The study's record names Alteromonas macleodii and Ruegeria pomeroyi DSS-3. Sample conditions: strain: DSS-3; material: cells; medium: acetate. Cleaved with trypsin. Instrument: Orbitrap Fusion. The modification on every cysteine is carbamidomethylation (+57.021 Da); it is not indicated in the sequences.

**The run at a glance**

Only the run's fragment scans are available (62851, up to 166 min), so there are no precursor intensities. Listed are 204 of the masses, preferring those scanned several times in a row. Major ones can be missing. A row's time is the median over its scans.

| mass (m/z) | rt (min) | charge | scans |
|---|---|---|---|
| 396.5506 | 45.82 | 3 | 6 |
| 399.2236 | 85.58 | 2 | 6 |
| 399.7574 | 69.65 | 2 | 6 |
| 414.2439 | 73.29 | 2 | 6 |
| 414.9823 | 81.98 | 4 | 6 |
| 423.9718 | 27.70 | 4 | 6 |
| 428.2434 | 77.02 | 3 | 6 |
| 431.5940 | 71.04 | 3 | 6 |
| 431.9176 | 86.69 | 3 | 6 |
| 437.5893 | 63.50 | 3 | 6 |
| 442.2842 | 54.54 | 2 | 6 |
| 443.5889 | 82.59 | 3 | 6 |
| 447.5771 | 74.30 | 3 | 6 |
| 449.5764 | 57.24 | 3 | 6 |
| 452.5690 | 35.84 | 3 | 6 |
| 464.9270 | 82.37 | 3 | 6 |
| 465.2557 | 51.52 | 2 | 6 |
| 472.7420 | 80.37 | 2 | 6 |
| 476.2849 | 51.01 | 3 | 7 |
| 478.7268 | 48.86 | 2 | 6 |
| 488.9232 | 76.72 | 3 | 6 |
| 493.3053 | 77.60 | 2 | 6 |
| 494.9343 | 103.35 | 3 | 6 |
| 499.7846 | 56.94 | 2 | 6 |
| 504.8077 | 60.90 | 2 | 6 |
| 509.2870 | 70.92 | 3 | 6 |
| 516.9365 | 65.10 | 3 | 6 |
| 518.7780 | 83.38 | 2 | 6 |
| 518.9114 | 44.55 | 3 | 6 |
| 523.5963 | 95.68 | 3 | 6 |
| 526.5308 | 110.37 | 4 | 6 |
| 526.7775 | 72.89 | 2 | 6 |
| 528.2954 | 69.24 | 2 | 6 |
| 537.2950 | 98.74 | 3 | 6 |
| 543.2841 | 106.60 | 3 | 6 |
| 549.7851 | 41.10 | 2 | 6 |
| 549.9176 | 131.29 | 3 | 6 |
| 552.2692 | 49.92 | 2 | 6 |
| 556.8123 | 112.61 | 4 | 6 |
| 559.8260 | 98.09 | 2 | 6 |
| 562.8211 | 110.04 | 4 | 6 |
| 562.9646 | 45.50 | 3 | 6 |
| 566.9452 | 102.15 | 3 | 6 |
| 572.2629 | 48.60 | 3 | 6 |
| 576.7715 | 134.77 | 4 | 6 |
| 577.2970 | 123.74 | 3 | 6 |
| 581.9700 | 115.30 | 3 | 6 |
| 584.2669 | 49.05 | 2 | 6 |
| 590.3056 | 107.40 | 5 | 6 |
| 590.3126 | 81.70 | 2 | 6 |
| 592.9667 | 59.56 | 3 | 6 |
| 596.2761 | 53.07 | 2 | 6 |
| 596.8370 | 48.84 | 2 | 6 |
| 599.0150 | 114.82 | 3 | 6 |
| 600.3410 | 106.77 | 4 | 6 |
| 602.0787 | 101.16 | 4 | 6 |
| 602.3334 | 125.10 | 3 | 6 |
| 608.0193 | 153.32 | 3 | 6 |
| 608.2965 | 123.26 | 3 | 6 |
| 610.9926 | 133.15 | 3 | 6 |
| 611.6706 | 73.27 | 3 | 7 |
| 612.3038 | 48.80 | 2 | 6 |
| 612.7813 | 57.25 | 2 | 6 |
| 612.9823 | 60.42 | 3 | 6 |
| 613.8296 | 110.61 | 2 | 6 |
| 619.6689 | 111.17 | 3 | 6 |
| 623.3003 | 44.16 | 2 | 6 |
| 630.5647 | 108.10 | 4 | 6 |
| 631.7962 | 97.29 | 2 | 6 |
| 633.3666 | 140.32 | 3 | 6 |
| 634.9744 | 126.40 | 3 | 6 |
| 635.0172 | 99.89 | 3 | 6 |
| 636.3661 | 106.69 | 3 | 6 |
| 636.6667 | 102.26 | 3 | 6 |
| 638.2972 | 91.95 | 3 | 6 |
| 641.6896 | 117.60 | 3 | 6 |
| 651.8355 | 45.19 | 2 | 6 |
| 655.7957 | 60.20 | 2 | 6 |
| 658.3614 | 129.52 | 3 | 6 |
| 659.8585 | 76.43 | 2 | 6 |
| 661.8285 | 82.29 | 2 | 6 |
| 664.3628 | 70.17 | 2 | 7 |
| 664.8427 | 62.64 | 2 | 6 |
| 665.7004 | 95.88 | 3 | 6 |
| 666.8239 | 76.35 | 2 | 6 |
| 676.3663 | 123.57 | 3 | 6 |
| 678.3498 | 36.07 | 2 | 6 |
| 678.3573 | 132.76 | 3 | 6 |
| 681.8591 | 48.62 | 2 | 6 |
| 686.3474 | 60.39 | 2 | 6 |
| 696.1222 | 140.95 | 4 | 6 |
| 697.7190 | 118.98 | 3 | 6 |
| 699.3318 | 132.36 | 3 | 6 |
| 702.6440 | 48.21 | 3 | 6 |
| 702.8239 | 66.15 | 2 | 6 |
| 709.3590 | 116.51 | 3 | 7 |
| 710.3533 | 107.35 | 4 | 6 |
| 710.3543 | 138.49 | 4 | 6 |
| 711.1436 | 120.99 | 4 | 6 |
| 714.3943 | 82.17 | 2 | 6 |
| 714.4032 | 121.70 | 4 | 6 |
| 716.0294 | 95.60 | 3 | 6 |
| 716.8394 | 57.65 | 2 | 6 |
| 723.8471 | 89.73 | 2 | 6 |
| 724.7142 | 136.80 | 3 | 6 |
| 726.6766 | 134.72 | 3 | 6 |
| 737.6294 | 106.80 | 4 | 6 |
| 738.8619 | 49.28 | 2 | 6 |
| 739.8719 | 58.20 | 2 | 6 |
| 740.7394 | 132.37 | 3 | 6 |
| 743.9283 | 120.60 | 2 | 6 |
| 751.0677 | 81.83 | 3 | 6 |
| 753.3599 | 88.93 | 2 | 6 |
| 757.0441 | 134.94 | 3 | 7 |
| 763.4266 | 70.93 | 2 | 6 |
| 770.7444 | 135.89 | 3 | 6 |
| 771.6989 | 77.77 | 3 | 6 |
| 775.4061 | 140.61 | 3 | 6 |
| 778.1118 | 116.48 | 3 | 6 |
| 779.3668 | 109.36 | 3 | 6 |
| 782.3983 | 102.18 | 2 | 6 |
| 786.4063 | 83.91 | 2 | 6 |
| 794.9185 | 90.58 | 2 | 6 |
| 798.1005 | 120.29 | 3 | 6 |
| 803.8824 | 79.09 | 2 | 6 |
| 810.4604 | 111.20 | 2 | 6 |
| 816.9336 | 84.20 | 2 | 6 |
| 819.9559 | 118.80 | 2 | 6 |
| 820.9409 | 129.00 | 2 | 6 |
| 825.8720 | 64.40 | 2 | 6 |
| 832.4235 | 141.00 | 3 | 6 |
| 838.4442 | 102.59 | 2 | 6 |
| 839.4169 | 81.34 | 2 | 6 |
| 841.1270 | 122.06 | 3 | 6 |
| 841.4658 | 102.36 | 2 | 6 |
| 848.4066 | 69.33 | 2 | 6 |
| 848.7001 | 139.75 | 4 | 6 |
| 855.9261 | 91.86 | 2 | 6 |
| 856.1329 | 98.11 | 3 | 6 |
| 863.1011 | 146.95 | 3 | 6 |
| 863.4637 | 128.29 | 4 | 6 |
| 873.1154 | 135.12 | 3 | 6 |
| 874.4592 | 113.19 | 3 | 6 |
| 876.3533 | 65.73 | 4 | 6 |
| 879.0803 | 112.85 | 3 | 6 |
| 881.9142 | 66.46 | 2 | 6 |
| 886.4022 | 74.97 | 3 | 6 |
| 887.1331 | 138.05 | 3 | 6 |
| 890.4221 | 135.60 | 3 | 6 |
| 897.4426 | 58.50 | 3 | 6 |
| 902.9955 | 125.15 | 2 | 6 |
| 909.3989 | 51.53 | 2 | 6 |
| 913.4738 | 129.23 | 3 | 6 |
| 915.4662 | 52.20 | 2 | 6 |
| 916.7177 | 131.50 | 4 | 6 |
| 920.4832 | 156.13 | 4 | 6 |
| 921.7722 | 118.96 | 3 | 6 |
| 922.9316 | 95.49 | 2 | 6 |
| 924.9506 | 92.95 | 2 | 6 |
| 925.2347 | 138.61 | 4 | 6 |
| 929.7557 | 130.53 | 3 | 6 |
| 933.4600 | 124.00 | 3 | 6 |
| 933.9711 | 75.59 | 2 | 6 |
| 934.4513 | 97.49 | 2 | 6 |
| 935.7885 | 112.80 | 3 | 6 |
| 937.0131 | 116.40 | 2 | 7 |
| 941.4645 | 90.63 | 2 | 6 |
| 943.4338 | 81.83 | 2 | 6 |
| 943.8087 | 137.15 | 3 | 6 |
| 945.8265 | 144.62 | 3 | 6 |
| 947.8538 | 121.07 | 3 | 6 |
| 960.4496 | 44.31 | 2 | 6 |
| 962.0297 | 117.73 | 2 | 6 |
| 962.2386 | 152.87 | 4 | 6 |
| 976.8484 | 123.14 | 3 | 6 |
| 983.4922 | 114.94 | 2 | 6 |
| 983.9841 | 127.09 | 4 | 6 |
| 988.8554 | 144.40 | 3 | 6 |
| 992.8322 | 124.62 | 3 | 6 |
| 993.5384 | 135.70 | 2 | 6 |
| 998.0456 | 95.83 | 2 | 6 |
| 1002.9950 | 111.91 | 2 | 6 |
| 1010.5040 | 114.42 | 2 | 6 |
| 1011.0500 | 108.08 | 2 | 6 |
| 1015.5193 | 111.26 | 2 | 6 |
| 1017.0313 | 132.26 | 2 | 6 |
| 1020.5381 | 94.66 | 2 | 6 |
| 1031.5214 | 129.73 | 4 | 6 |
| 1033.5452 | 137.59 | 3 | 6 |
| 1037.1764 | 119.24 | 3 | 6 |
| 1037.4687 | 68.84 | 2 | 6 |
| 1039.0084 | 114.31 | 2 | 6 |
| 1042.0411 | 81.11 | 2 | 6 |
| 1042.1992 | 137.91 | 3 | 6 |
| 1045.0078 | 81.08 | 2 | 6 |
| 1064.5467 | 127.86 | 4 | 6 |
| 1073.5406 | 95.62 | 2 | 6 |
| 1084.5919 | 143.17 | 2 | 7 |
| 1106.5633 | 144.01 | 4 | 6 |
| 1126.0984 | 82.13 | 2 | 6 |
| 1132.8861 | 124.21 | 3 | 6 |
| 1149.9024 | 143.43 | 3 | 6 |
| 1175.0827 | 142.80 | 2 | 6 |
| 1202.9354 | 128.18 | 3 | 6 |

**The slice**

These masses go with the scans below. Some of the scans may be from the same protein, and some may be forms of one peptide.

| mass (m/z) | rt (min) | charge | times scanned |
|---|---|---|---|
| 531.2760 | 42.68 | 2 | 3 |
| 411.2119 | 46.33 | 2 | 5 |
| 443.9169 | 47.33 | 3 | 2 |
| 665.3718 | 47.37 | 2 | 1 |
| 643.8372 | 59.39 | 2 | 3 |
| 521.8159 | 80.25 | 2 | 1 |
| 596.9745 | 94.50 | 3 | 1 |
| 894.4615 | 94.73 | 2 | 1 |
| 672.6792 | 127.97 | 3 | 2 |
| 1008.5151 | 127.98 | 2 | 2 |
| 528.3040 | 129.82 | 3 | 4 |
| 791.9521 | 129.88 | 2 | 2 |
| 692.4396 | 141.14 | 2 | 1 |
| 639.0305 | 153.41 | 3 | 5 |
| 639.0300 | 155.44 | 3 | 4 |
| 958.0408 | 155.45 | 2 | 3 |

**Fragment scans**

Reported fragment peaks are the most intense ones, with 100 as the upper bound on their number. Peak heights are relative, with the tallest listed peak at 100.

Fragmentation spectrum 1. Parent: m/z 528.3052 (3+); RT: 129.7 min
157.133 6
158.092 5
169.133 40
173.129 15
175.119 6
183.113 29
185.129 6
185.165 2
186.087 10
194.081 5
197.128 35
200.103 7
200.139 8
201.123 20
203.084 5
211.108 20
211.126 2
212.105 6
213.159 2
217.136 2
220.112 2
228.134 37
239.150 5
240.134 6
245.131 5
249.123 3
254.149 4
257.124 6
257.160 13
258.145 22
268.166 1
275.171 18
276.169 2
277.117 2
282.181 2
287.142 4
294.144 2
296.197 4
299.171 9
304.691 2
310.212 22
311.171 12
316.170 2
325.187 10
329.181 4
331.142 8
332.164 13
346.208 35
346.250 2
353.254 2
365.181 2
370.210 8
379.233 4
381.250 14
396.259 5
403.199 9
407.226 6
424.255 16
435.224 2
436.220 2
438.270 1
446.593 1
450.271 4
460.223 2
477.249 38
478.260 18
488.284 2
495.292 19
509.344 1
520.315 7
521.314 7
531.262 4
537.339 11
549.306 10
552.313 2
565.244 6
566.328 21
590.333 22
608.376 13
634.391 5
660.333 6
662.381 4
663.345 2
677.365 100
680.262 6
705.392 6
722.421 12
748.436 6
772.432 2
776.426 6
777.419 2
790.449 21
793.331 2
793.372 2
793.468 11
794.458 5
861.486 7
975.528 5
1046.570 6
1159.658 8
Top candidate: LNPVLANALSLMAQK
How sure: 0.99
Also possible: -
Source protein: ATP synthase subunit delta (atpH, Q5LNN8)
Interpreted peaks: 157.13 internal-LA-CO; 158.09 internal-AN-CO; 169.13 internal-PV-CO; 173.13 internal-LS-CO; 183.11 internal-LS-H2O; 185.13 internal-LA; 185.17 internal-VL-CO; 186.09 internal-AN; 197.13 internal-PV; 200.10 internal-AQ; 200.14 a2; 201.12 internal-LS; 203.08 internal-MA; 211.11 b2-NH3; 212.11 internal-NP; 213.16 internal-VL; 217.14 internal-LM-CO; 228.13 b2; 245.13 internal-LM; 257.12 internal-ANA; 257.16 y2-H2O; 258.15 y2-NH3; 275.17 y2; 299.17 internal-LAN; 310.21 internal-PVL; 311.17 internal-NPV; 316.17 internal-LMA; 325.19 b3; 329.18 y3-NH3; 331.14 internal-MAQ; 332.16 internal-SLM; 346.21 y3; 370.21 internal-LANA; 381.25 internal-PVLA; 396.26 a4; 403.20 internal-SLMA; 407.23 b4-NH3; 424.26 b4; 460.22 y4-NH3; 477.25 y4; 495.29 internal-PVLAN; 509.34 a5; 520.32 b5-NH3; 537.34 b5; 566.33 internal-PVLANA; 590.33 y5; 608.38 b6; 660.33 y6-NH3; 677.37 y6; 705.39 b7-NH3; 722.42 b7; 772.43 y7-H2O; 776.43 b8-NH3; 790.45 y7; 861.49 y8; 975.53 y9; 1046.57 y10; 1159.66 y11

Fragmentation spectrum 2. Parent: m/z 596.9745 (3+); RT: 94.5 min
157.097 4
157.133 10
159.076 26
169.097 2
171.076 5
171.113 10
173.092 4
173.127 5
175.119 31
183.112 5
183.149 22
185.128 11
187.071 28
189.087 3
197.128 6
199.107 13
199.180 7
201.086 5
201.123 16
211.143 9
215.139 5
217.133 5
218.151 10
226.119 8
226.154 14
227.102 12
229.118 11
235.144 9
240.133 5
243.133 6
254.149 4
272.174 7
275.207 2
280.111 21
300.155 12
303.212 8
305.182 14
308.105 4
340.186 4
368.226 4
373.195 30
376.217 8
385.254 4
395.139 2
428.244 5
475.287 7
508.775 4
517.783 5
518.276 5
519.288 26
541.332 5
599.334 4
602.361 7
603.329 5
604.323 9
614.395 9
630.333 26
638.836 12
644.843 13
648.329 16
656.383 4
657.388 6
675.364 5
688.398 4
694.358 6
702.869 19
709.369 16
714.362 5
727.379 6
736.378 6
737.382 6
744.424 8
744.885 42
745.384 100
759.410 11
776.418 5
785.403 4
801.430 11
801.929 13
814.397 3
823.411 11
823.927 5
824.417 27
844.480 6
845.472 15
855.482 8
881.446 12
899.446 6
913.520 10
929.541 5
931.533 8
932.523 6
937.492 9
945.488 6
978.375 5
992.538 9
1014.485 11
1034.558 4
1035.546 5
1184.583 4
Top candidate: DALAEARGEVTAEVASAK as its M+1 isotope
How sure: 0.99
Also possible: -
Source protein: ATP synthase subunit delta (atpH, Q5LNN8)
Interpreted peaks: 159.08 a2; 187.07 b2; 201.12 y2-NH3; 218.15 y2; 300.16 b3; 305.18 y3; 376.22 y4; 475.29 y5; 604.32 y6; 644.84 y13(2+); 675.36 y7; 709.37 y14(2+); 727.38 b7; 736.38 y15-NH3(2+); 744.89 y15(2+); 745.38 y15(2+) 13C; 776.42 y8; 801.43 y16(2+); 801.93 y16(2+) 13C; 1184.58 b12

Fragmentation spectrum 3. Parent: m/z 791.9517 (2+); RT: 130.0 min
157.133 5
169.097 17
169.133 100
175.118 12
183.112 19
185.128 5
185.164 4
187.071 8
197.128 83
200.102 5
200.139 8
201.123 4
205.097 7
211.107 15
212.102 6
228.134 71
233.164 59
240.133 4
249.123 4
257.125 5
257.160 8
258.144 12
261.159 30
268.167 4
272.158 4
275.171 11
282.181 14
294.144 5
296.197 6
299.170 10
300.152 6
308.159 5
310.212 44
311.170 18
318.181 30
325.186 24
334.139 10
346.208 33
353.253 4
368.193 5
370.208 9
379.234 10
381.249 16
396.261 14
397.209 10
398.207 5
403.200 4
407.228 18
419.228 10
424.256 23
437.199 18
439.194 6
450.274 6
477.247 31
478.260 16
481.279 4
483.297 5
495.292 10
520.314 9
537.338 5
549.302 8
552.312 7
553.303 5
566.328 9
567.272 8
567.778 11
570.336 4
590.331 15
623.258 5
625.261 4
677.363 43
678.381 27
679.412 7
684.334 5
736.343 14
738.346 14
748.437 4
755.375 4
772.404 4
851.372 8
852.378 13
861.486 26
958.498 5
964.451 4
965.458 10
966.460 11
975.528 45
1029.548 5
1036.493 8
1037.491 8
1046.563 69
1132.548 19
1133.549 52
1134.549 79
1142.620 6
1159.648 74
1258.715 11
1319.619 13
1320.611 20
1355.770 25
The same neutral mass as scan 1, in a different charge state and at about the same time. The peaks in common include scan 1's y3, y4, y5, y6, y8, y9, y10 and y11.
Top candidate: LNPVLANALSLMAQK
How sure: 0.99
Also possible: -
Source protein: ATP synthase subunit delta (atpH, Q5LNN8)
Interpreted peaks: 200.14 a2; 211.11 b2-NH3; 228.13 b2; 257.13 internal-ANA; 257.16 y2-H2O; 258.14 y2-NH3; 272.16 internal-ALS; 275.17 y2; 299.17 internal-LAN; 308.16 b3-NH3; 310.21 internal-PVL; 311.17 internal-NPV; 325.19 b3; 346.21 y3; 370.21 internal-LANA; 381.25 internal-PVLA; 396.26 a4; 403.20 internal-SLMA; 407.23 b4-NH3; 424.26 b4; 477.25 y4; 495.29 internal-PVLAN; 520.31 b5-NH3; 537.34 b5; 566.33 internal-PVLANA; 590.33 y5; 677.36 y6; 678.38 y13(2+); 861.49 y8; 958.50 y9-NH3; 975.53 y9; 1046.56 y10; 1142.62 y11-NH3; 1159.65 y11; 1258.72 y12; 1355.77 y13

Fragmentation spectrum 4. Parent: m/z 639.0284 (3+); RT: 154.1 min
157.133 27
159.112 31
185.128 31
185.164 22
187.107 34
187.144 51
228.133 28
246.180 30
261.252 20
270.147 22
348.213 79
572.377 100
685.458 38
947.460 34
Top candidate: SVTINATVDESLIGGLVVK
How sure: 0.60
Also possible: -
Source protein: ATP synthase subunit delta (atpH, Q5LNN8), if the peptide is right
Interpreted peaks: 159.11 a2; 187.11 b2; 228.13 internal-IN; 246.18 y2; 270.15 b3-H2O; 572.38 y6; 685.46 y7

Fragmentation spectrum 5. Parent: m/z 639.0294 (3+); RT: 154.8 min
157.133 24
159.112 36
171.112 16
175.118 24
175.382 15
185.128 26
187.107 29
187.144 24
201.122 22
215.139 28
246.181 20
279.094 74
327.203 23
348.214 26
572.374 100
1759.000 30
Top candidate: SVTINATVDESLIGGLVVK
How sure: 0.60
Also possible: -
Source protein: ATP synthase subunit delta (atpH, Q5LNN8), if the peptide is right
Interpreted peaks: 159.11 a2; 187.11 b2; 246.18 y2; 327.20 internal-GGLV; 572.37 y6

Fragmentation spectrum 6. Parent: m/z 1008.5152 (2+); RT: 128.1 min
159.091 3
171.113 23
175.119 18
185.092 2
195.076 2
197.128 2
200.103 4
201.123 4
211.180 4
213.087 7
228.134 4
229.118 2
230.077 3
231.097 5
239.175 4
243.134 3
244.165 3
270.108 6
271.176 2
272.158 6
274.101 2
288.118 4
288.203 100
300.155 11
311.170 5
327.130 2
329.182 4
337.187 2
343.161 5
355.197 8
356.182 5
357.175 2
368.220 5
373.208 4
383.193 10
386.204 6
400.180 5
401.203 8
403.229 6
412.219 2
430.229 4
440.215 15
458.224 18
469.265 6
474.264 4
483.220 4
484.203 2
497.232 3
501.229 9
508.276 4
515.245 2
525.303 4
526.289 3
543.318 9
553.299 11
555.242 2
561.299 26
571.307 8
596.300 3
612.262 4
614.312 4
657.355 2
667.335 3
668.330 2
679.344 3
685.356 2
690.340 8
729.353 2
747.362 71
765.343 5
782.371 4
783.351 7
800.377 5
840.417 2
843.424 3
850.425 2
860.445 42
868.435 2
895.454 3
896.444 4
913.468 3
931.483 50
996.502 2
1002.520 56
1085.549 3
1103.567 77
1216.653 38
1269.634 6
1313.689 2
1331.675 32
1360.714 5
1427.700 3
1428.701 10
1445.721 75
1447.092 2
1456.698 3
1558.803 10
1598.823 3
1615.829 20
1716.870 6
Top candidate: GLETGINDLTAALGESADLR
How sure: 0.99
Also possible: -
Source protein: ATP synthase subunit delta (atpH, Q5LNN8)
Interpreted peaks: 171.11 b2; 175.12 y1; 201.12 internal-DL-CO; 213.09 internal-ET-H2O; 228.13 internal-IN; 229.12 internal-DL; 230.08 internal-ND; 231.10 internal-ET; 243.13 internal-LE; 270.11 internal-ETG-H2O; 271.18 y2-NH3; 272.16 a3; 274.10 internal-GES; 288.12 internal-ETG; 288.20 y2; 300.16 b3; 343.16 internal-IND; 373.21 a4; 383.19 b4-H2O; 386.20 y3-NH3; 400.18 internal-GIND; 401.20 b4; 403.23 y3; 430.23 a5; 440.22 b5-H2O; 458.22 b5; 474.26 y4; 553.30 b6-H2O; 561.30 y5; 571.31 b6; 657.36 a7; 667.34 b7-H2O; 668.33 b7-NH3; 685.36 b7; 690.34 y6; 729.35 y7-H2O; 747.36 y7; 782.37 b8-H2O; 783.35 b8-NH3; 800.38 b8; 843.42 y8-NH3; 850.43 y17-NH3(2+); 860.45 y8; 895.45 b9-H2O; 913.47 b9; 931.48 y9; 996.50 b10-H2O; 1002.52 y10; 1085.55 b11; 1103.57 y11; 1216.65 y12; 1331.68 y13; 1427.70 y14-H2O; 1428.70 y14-NH3; 1445.72 y14; 1558.80 y15; 1615.83 y16; 1716.87 y17

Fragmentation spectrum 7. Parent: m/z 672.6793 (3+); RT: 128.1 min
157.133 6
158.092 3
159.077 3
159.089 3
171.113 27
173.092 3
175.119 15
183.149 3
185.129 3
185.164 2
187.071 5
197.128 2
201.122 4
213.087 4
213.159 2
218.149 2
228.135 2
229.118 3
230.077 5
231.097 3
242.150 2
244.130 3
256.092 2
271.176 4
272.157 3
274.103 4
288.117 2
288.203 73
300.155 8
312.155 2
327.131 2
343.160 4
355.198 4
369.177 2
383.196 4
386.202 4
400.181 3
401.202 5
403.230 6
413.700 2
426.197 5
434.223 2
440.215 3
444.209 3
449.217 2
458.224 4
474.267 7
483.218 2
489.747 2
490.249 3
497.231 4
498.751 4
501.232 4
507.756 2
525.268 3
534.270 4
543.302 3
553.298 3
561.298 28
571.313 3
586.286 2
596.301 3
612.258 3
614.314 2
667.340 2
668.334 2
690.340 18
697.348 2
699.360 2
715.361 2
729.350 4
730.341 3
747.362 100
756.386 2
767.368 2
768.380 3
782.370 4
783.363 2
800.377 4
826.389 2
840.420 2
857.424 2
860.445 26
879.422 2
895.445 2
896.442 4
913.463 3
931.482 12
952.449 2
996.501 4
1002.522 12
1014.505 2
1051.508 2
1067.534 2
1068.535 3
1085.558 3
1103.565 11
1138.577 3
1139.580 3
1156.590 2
Same neutral mass as scan 6, at another charge and at about the same time. The peaks in common include that scan's y4, y5, y6, y7, y8, y9, y10 and y11.
Top candidate: GLETGINDLTAALGESADLR
How sure: 0.99
Also possible: -
Source protein: ATP synthase subunit delta (atpH, Q5LNN8)
Interpreted peaks: 157.13 internal-AL-CO; 158.09 y1-NH3; 159.08 internal-TG; 171.11 b2; 173.09 internal-TA; 175.12 y1; 185.13 internal-AL; 187.07 internal-GE; 201.12 internal-DL-CO; 213.09 internal-ET-H2O; 228.14 internal-IN; 229.12 internal-DL; 230.08 internal-ND; 231.10 internal-ET; 242.15 internal-ALG; 244.13 internal-TAA; 256.09 internal-GES-H2O; 271.18 y2-NH3; 272.16 a3; 274.10 internal-GES; 288.12 internal-ETG; 288.20 y2; 300.16 b3; 343.16 internal-IND; 383.20 b4-H2O; 386.20 y3-NH3; 400.18 internal-GIND; 401.20 b4; 403.23 y3; 440.22 b5-H2O; 444.21 internal-NDLT; 458.22 b5; 474.27 y4; 553.30 b6-H2O; 561.30 y5; 571.31 b6; 667.34 b7-H2O; 690.34 y6; 729.35 y7-H2O; 730.34 y7-NH3; 747.36 y7; 782.37 b8-H2O; 800.38 b8; 860.45 y8; 895.45 b9-H2O; 896.44 b9-NH3; 913.46 b9; 931.48 y9; 996.50 b10-H2O; 1002.52 y10; 1014.51 b10; 1067.53 b11-H2O; 1068.54 b11-H2O 13C; 1103.57 y11; 1138.58 b12-H2O; 1139.58 b12-H2O 13C; 1156.59 b12

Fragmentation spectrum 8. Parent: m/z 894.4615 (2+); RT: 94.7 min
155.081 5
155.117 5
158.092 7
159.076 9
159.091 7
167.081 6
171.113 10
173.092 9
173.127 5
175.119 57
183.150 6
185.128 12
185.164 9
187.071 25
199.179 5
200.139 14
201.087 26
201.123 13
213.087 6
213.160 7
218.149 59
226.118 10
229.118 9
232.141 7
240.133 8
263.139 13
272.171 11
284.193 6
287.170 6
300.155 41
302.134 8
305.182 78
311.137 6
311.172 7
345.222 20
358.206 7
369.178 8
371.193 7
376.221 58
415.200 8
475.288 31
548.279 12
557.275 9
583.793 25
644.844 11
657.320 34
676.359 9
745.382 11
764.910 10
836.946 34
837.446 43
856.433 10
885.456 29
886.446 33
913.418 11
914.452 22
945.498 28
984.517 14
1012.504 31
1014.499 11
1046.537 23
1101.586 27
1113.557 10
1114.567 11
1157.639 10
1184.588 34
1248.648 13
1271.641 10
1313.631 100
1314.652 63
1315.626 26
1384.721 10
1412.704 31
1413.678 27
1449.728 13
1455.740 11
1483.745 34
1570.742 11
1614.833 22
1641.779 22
Top candidate: DALAEARGEVTAEVASAK
How sure: 0.99
Also possible: -
Source protein: ATP synthase subunit delta (atpH, Q5LNN8)
Interpreted peaks: 155.08 internal-TA-H2O; 159.08 a2; 171.11 internal-VA; 173.09 internal-TA; 185.13 internal-AL; 187.07 b2; 200.14 y2-H2O; 201.09 internal-AE; 201.12 y2-NH3; 218.15 y2; 229.12 internal-EV; 287.17 y3-H2O; 300.16 b3; 302.13 internal-TAE; 305.18 y3; 358.21 y4-H2O; 371.19 b4; 376.22 y4; 475.29 y5; 548.28 b11-H2O(2+); 557.28 b11(2+); 583.79 b12-H2O(2+); 644.84 y13(2+); 657.32 b13(2+); 836.95 y17(2+); 837.45 y17(2+) 13C; 885.46 prec-H2O(2+); 984.52 a10; 1012.50 b10; 1113.56 b11; 1114.57 b11 13C; 1184.59 b12; 1313.63 b13; 1412.70 b14; 1455.74 a15; 1483.75 b15

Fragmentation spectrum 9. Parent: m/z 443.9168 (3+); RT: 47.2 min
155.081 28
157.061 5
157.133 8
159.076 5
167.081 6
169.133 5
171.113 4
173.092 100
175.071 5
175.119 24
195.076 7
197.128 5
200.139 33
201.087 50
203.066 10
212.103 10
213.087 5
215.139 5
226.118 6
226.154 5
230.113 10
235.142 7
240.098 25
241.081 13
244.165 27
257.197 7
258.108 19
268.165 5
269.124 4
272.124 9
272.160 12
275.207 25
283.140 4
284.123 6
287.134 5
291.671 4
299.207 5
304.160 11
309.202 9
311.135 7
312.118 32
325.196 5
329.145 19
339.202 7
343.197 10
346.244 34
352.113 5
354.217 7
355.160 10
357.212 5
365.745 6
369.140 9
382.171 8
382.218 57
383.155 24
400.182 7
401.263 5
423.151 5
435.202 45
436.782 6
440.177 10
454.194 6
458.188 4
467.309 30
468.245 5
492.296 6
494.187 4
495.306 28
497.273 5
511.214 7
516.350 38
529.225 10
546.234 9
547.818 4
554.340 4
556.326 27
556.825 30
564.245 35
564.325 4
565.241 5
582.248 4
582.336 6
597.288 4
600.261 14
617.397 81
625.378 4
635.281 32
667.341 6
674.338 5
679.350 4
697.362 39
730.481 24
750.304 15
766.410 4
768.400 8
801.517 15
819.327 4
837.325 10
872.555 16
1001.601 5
Top candidate: AEQEAAITAVAKK
How sure: 0.99
Also possible: -
Source protein: ATP synthase subunit delta (atpH, Q5LNN8)
Interpreted peaks: 171.11 internal-AV; 173.09 a2; 197.13 internal-IT-H2O; 200.14 internal-AK; 201.09 b2; 215.14 internal-IT; 230.11 internal-EQ-CO; 240.10 internal-EQ-H2O; 257.20 y2-H2O; 258.11 internal-EQ; 272.12 internal-EAA; 272.16 internal-TAV; 275.21 y2; 299.21 internal-VAK; 309.20 y6(2+); 311.14 b3-H2O; 312.12 b3-NH3; 329.15 b3; 343.20 internal-TAVA; 346.24 y3; 357.21 internal-AAIT; 365.75 y7(2+); 400.18 internal-QEAA; 401.26 y8(2+); 436.78 y9(2+); 440.18 b4-H2O; 458.19 b4; 492.30 y10-H2O(2+); 511.21 b5-H2O; 516.35 y5; 529.23 b5; 556.33 y11-H2O(2+); 556.83 y11-H2O(2+) 13C; 582.25 b6-H2O; 600.26 b6; 617.40 y6; 730.48 y7; 801.52 y8; 872.56 y9; 1001.60 y10
Another precursor seems to contribute: RPAGISDAEMER (3+), giving 175.12 y1; 304.16 y2; 325.20 b3; 382.22 b4; 435.20 y3; 495.31 b5; 564.25 y4; 582.34 b6; 635.28 y5; 697.36 b7; 750.30 y6; 768.40 b8

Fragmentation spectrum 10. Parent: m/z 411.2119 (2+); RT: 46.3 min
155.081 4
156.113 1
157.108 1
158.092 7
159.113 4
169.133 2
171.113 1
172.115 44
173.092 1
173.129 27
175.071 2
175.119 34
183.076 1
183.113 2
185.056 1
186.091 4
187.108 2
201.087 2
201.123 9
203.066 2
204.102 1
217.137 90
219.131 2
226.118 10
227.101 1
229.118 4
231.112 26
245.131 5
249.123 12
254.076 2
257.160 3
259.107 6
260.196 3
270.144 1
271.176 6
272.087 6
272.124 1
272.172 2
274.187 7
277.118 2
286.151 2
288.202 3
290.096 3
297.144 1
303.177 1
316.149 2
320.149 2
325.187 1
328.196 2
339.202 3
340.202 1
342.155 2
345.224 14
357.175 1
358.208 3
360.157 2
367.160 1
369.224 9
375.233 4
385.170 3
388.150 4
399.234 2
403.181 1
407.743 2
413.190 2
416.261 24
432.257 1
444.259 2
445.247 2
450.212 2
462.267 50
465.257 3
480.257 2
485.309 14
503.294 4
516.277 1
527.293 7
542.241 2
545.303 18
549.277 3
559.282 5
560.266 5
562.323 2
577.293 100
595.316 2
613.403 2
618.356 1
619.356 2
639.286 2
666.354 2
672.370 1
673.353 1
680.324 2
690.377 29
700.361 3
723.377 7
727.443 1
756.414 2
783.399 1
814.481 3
Top candidate: MIDSSIR
How sure: 0.99
Also possible: -
Source protein: ATP synthase subunit delta (atpH, Q5LNN8)
Interpreted peaks: 157.11 y1-H2O; 158.09 y1-NH3; 173.13 internal-SI-CO; 175.07 internal-SS; 175.12 y1; 183.11 internal-SI-H2O; 185.06 internal-DS-H2O; 201.12 internal-SI; 203.07 internal-DS; 217.14 a2; 229.12 internal-ID; 245.13 b2; 271.18 y2-NH3; 272.09 internal-DSS-H2O; 288.20 y2; 290.10 internal-DSS; 316.15 internal-IDS; 358.21 y3-NH3; 360.16 b3; 375.23 y3; 403.18 internal-IDSS; 444.26 y4-H2O; 462.27 y4; 559.28 y5-H2O; 560.27 y5-NH3; 577.29 y5; 672.37 y6-H2O; 673.35 y6-NH3; 690.38 y6

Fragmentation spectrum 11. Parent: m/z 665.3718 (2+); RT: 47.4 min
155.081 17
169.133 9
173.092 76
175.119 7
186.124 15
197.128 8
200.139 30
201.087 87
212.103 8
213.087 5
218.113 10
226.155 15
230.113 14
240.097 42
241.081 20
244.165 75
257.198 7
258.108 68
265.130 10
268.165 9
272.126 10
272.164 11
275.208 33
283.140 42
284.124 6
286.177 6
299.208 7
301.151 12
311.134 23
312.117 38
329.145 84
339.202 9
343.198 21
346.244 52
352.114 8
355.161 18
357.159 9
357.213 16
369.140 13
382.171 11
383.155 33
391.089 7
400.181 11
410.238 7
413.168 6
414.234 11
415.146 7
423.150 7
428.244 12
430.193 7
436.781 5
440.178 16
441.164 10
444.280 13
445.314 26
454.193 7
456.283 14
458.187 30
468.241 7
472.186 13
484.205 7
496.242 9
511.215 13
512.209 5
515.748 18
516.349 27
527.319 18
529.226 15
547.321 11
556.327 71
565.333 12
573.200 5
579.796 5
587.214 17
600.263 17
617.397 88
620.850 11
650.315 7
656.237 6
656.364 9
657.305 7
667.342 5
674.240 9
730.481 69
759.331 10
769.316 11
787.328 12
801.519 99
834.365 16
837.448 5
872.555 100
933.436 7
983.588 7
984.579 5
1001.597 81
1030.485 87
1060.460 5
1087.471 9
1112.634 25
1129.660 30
The same neutral mass as scan 9, at another charge and at about the same time. Recurring here: that scan's y3, y5, y6, y7, y8, y9, y9(2+) and y10.
Top candidate: AEQEAAITAVAKK
How sure: 0.99
Also possible: -
Source protein: ATP synthase subunit delta (atpH, Q5LNN8)
Interpreted peaks: 173.09 a2; 200.14 internal-AK; 201.09 b2; 230.11 internal-EQ-CO; 240.10 internal-EQ-H2O; 257.20 y2-H2O; 258.11 internal-EQ; 268.17 internal-AIT-H2O; 272.13 internal-EAA; 275.21 y2; 286.18 internal-AIT; 299.21 internal-VAK; 301.15 a3; 311.13 b3-H2O; 312.12 b3-NH3; 329.15 b3; 343.20 internal-TAVA; 346.24 y3; 357.21 internal-AAIT; 400.18 internal-QEAA; 430.19 a4; 436.78 y9(2+); 440.18 b4-H2O; 441.16 b4-NH3; 445.31 y4; 458.19 b4; 511.22 b5-H2O; 516.35 y5; 529.23 b5; 556.33 y11-H2O(2+); 565.33 y11(2+); 600.26 b6; 617.40 y6; 620.85 y12-H2O(2+); 656.36 prec-H2O(2+); 730.48 y7; 801.52 y8; 872.56 y9; 983.59 y10-H2O; 984.58 y10-NH3; 1001.60 y10; 1112.63 y11-NH3; 1129.66 y11

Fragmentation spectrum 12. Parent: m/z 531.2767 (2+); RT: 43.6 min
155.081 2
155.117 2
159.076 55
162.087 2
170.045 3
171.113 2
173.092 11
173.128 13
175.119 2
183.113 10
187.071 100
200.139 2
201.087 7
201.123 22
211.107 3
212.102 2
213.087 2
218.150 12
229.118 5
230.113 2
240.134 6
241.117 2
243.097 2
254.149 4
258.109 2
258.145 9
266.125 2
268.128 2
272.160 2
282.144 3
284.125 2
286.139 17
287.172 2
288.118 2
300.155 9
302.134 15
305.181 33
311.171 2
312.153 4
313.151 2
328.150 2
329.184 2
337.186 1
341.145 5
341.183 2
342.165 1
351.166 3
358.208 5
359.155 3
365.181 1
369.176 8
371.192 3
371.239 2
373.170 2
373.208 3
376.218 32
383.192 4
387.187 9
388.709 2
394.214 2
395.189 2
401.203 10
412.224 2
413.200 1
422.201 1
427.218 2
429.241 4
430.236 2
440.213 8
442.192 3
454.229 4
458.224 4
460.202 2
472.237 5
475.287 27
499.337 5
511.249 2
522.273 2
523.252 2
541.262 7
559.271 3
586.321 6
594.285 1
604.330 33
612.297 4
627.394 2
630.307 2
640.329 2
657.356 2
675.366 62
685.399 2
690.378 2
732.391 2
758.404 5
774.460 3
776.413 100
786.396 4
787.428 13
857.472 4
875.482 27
Compared with scan 8, this peptide measures about 726.37 Da lighter. Recurring here: scan 8's y2, y3, y4 and y5. Shifted by that mass: that scan's b10 to 286.14 (b3 here), b11 to 387.19 (b4 here), b12 to 458.22 (b5 here).
Top candidate: GEVTAEVASAK
How sure: 0.99
Also possible: -
Source protein: ATP synthase subunit delta (atpH, Q5LNN8)
Interpreted peaks: 155.08 internal-TA-H2O; 159.08 a2; 171.11 internal-VA; 173.09 internal-TA; 187.07 b2; 200.14 y2-H2O; 201.09 internal-AE; 201.12 y2-NH3; 211.11 internal-EV-H2O; 212.10 internal-ASA-H2O; 218.15 y2; 229.12 internal-EV; 230.11 internal-ASA; 254.15 internal-VTA-H2O; 258.15 a3; 268.13 b3-H2O; 272.16 internal-VTA; 282.14 internal-AEV-H2O; 284.13 internal-TAE-H2O; 286.14 b3; 287.17 y3-H2O; 300.16 internal-AEV; 302.13 internal-TAE; 305.18 y3; 329.18 y7-H2O(2+); 358.21 y4-H2O; 369.18 b4-H2O; 371.19 internal-AEVA; 376.22 y4; 387.19 b4; 388.71 y8(2+); 401.20 internal-EVTA; 429.24 y9-H2O(2+); 440.21 b5-H2O; 458.22 b5; 475.29 y5; 522.27 prec-H2O(2+); 586.32 y6-H2O; 604.33 y6; 657.36 y7-H2O; 675.37 y7; 758.40 y8-H2O; 776.41 y8; 857.47 y9-H2O; 875.48 y9

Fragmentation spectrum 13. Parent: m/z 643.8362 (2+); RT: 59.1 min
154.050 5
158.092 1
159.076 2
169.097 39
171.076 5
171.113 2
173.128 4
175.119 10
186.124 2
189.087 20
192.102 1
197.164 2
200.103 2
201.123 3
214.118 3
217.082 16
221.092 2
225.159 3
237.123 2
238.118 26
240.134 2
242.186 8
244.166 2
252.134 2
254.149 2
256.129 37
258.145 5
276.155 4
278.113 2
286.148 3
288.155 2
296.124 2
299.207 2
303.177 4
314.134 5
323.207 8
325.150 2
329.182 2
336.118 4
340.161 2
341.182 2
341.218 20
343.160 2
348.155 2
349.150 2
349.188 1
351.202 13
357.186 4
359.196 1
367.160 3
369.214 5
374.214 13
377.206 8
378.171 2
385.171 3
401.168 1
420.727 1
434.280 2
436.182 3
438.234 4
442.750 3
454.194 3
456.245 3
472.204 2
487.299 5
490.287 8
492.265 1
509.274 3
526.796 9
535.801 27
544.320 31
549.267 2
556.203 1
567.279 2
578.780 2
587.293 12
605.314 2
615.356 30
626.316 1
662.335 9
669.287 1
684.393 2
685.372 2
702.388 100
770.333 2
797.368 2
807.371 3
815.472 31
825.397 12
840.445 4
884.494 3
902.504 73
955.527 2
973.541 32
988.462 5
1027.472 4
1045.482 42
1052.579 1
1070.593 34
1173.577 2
Top candidate: SEPASISAGIAQR
How sure: 0.99
Also possible: -
Source protein: ATP synthase subunit delta (atpH, Q5LNN8)
Interpreted peaks: 158.09 y1-NH3; 159.08 internal-AS; 169.10 internal-PA; 171.11 internal-GI; 173.13 internal-SI-CO; 175.12 y1; 189.09 a2; 200.10 internal-AQ; 201.12 internal-SI; 217.08 b2; 238.12 internal-PAS-H2O; 256.13 internal-PAS; 286.15 y2-NH3; 288.16 internal-SIS; 296.12 b3-H2O; 303.18 y2; 314.13 b3; 329.18 internal-ISAG; 357.19 y3-NH3; 367.16 b4-H2O; 369.21 internal-PASI; 374.21 y3; 385.17 b4; 442.75 y9-H2O(2+); 454.19 b5-H2O; 456.25 internal-PASIS; 472.20 b5; 487.30 y4; 526.80 y11-H2O(2+); 535.80 y11(2+); 544.32 y5; 567.28 b6-H2O; 615.36 y6; 702.39 y7; 815.47 y8; 884.49 y9-H2O; 902.50 y9; 955.53 y10-H2O; 973.54 y10; 1052.58 y11-H2O; 1070.59 y11

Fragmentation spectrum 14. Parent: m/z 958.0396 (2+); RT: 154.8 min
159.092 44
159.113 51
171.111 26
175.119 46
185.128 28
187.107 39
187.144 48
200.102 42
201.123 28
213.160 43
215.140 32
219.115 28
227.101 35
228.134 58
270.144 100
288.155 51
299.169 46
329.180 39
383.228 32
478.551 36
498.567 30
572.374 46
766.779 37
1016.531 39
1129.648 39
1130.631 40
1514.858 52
Top candidate: SVTINATVDESLIGGLVVK
How sure: 0.90
Also possible: -
Source protein: ATP synthase subunit delta (atpH, Q5LNN8)
Interpreted peaks: 159.11 a2; 187.11 b2; 228.13 internal-IGG; 270.14 b3-H2O; 288.16 b3; 299.17 internal-INA; 329.18 internal-TIN; 383.23 b4-H2O; 572.37 y6; 1129.65 y11; 1514.86 y15

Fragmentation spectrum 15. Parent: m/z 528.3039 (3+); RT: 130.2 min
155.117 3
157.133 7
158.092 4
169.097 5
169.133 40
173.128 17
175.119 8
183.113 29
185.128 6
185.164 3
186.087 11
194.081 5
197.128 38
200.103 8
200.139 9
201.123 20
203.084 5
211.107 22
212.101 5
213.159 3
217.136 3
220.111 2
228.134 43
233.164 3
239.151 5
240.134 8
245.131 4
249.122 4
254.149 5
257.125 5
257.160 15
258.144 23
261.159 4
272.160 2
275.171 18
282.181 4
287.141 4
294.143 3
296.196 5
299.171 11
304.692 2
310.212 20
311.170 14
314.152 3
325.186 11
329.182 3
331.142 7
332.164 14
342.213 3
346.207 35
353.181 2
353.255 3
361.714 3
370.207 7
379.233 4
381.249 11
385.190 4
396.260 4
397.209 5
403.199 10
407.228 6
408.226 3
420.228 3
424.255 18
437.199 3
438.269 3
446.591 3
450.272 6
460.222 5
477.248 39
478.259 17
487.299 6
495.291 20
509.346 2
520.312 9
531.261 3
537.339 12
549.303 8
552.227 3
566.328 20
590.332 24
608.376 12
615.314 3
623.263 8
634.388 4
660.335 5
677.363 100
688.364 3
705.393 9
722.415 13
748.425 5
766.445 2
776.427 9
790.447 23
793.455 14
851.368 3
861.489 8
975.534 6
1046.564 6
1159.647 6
The same neutral mass as scan 3, in a different charge state and at about the same time. Recurring here: scan 3's y3, y4, y5, y6, y8, y9, y10 and y11.
Top candidate: LNPVLANALSLMAQK
How sure: 0.99
Also possible: -
Source protein: ATP synthase subunit delta (atpH, Q5LNN8)
Interpreted peaks: 157.13 internal-LA-CO; 158.09 internal-AN-CO; 169.13 internal-PV-CO; 173.13 internal-LS-CO; 183.11 internal-LS-H2O; 185.13 internal-LA; 185.16 internal-VL-CO; 186.09 internal-AN; 197.13 internal-PV; 200.10 internal-AQ; 200.14 a2; 201.12 internal-LS; 203.08 internal-MA; 211.11 b2-NH3; 212.10 internal-NP; 213.16 internal-VL; 217.14 internal-LM-CO; 228.13 b2; 245.13 internal-LM; 254.15 internal-ALS-H2O; 257.13 internal-ANA; 257.16 y2-H2O; 258.14 y2-NH3; 272.16 internal-ALS; 275.17 y2; 299.17 internal-LAN; 310.21 internal-PVL; 311.17 internal-NPV; 314.15 internal-SLM-H2O; 325.19 b3; 329.18 y3-NH3; 331.14 internal-MAQ; 332.16 internal-SLM; 346.21 y3; 370.21 internal-LANA; 381.25 internal-PVLA; 396.26 a4; 403.20 internal-SLMA; 407.23 b4-NH3; 424.26 b4; 460.22 y4-NH3; 477.25 y4; 495.29 internal-PVLAN; 509.35 a5; 520.31 b5-NH3; 537.34 b5; 566.33 internal-PVLANA; 590.33 y5; 608.38 b6; 660.34 y6-NH3; 677.36 y6; 705.39 b7-NH3; 722.42 b7; 776.43 b8-NH3; 790.45 y7; 793.46 b8; 861.49 y8; 975.53 y9; 1046.56 y10; 1159.65 y11

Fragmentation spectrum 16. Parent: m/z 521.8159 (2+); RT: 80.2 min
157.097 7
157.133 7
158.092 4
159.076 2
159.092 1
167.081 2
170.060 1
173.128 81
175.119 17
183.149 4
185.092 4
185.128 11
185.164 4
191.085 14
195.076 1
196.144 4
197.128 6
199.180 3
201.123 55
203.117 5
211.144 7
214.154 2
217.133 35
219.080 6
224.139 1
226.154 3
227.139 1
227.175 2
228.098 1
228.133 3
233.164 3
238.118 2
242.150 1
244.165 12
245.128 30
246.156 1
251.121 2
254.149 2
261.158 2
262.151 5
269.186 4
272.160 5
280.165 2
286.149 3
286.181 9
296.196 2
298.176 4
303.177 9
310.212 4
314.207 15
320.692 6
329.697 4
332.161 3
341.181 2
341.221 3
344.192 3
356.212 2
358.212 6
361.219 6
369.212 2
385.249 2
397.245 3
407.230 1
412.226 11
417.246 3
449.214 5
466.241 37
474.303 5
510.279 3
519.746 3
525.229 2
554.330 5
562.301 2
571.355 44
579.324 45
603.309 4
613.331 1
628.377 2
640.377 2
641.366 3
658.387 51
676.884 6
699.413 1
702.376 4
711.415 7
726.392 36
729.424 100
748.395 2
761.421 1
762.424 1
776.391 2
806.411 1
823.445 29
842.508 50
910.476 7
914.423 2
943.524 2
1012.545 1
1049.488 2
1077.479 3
Top candidate: SLIASPLVSR
How sure: 0.99
Also possible: -
Source protein: ATP synthase subunit delta (atpH, Q5LNN8)
Interpreted peaks: 157.10 internal-SP-CO; 157.13 internal-IA-CO; 158.09 y1-NH3; 159.08 internal-AS; 167.08 internal-SP-H2O; 173.13 a2; 175.12 y1; 183.15 internal-PL-CO; 185.09 internal-SP; 185.13 internal-IA; 199.18 internal-LI-CO; 201.12 b2; 211.14 internal-PL; 227.18 internal-LI; 254.15 internal-IAS-H2O; 262.15 y2; 272.16 internal-IAS; 280.17 internal-SPL-H2O; 286.18 y5(2+); 296.20 b3-H2O; 298.18 internal-SPL; 310.21 internal-PLV; 314.21 b3; 320.69 y6-H2O(2+); 329.70 y6(2+); 344.19 y3-NH3; 356.21 y7-H2O(2+); 361.22 y3; 369.21 internal-IASP; 397.25 internal-SPLV; 474.30 y4; 554.33 y5-NH3; 571.36 y5; 640.38 y6-H2O; 641.37 y6-NH3; 658.39 y6; 711.42 y7-H2O; 729.42 y7; 842.51 y8
Another precursor seems to contribute: MSPFIYGAR (2+), giving 219.08 b2; 246.16 y2; 303.18 y3; 466.24 y4; 579.32 y5; 726.39 y6; 823.45 y7; 910.48 y8

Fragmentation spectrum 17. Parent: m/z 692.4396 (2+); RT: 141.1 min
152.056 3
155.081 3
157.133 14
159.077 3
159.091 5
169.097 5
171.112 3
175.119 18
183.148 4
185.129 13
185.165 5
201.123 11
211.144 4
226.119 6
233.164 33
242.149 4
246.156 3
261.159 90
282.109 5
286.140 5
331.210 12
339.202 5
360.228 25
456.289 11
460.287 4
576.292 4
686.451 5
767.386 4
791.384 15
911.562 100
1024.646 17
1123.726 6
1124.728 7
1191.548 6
Top candidate: LFVLPQLLTALR
How sure: 0.99
Also possible: -
Source protein: ATP synthase subunit delta (atpH, Q5LNN8)
Interpreted peaks: 157.13 internal-AL-CO; 175.12 y1; 183.15 internal-LP-CO; 185.13 internal-AL; 211.14 internal-LP; 226.12 internal-PQ; 233.16 a2; 242.15 internal-QL; 261.16 b2; 339.20 internal-LPQ; 360.23 b3; 456.29 y8(2+); 460.29 y4; 686.45 y6; 911.56 y8; 1024.65 y9; 1123.73 y10; 1124.73 y10 13C

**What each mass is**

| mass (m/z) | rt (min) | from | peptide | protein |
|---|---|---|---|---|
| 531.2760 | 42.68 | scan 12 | GEVTAEVASAK | atpH |
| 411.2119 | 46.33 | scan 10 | MIDSSIR | atpH |
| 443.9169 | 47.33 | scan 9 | AEQEAAITAVAKK | atpH |
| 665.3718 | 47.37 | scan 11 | AEQEAAITAVAKK | atpH |
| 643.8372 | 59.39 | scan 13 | SEPASISAGIAQR | atpH |
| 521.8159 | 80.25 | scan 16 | SLIASPLVSR | atpH |
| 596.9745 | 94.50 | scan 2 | DALAEARGEVTAEVASAK as its M+1 isotope | atpH |
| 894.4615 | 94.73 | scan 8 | DALAEARGEVTAEVASAK | atpH |
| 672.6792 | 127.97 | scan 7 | GLETGINDLTAALGESADLR | atpH |
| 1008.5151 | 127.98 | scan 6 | GLETGINDLTAALGESADLR | atpH |
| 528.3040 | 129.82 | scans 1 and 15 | LNPVLANALSLMAQK | atpH |
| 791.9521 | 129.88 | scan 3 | LNPVLANALSLMAQK | atpH |
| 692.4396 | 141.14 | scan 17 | LFVLPQLLTALR | atpH |
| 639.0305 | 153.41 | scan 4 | SVTINATVDESLIGGLVVK (uncertain) | atpH, if the peptide is right |
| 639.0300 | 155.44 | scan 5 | SVTINATVDESLIGGLVVK (uncertain) | atpH, if the peptide is right |
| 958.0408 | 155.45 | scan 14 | SVTINATVDESLIGGLVVK | atpH |

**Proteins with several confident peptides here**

- Scans 1, 2, 3, 6, 7, 8, 9, 10, 11, 12, 13, 14, 15, 16 and 17: 10 peptides of ATP synthase subunit delta (atpH, Q5LNN8). These scans cover residues 2-14, 31-73, 76-90, 93-122, 143-161 and 166-172 of its 186 residues. Scans 4 and 5 may belong here too.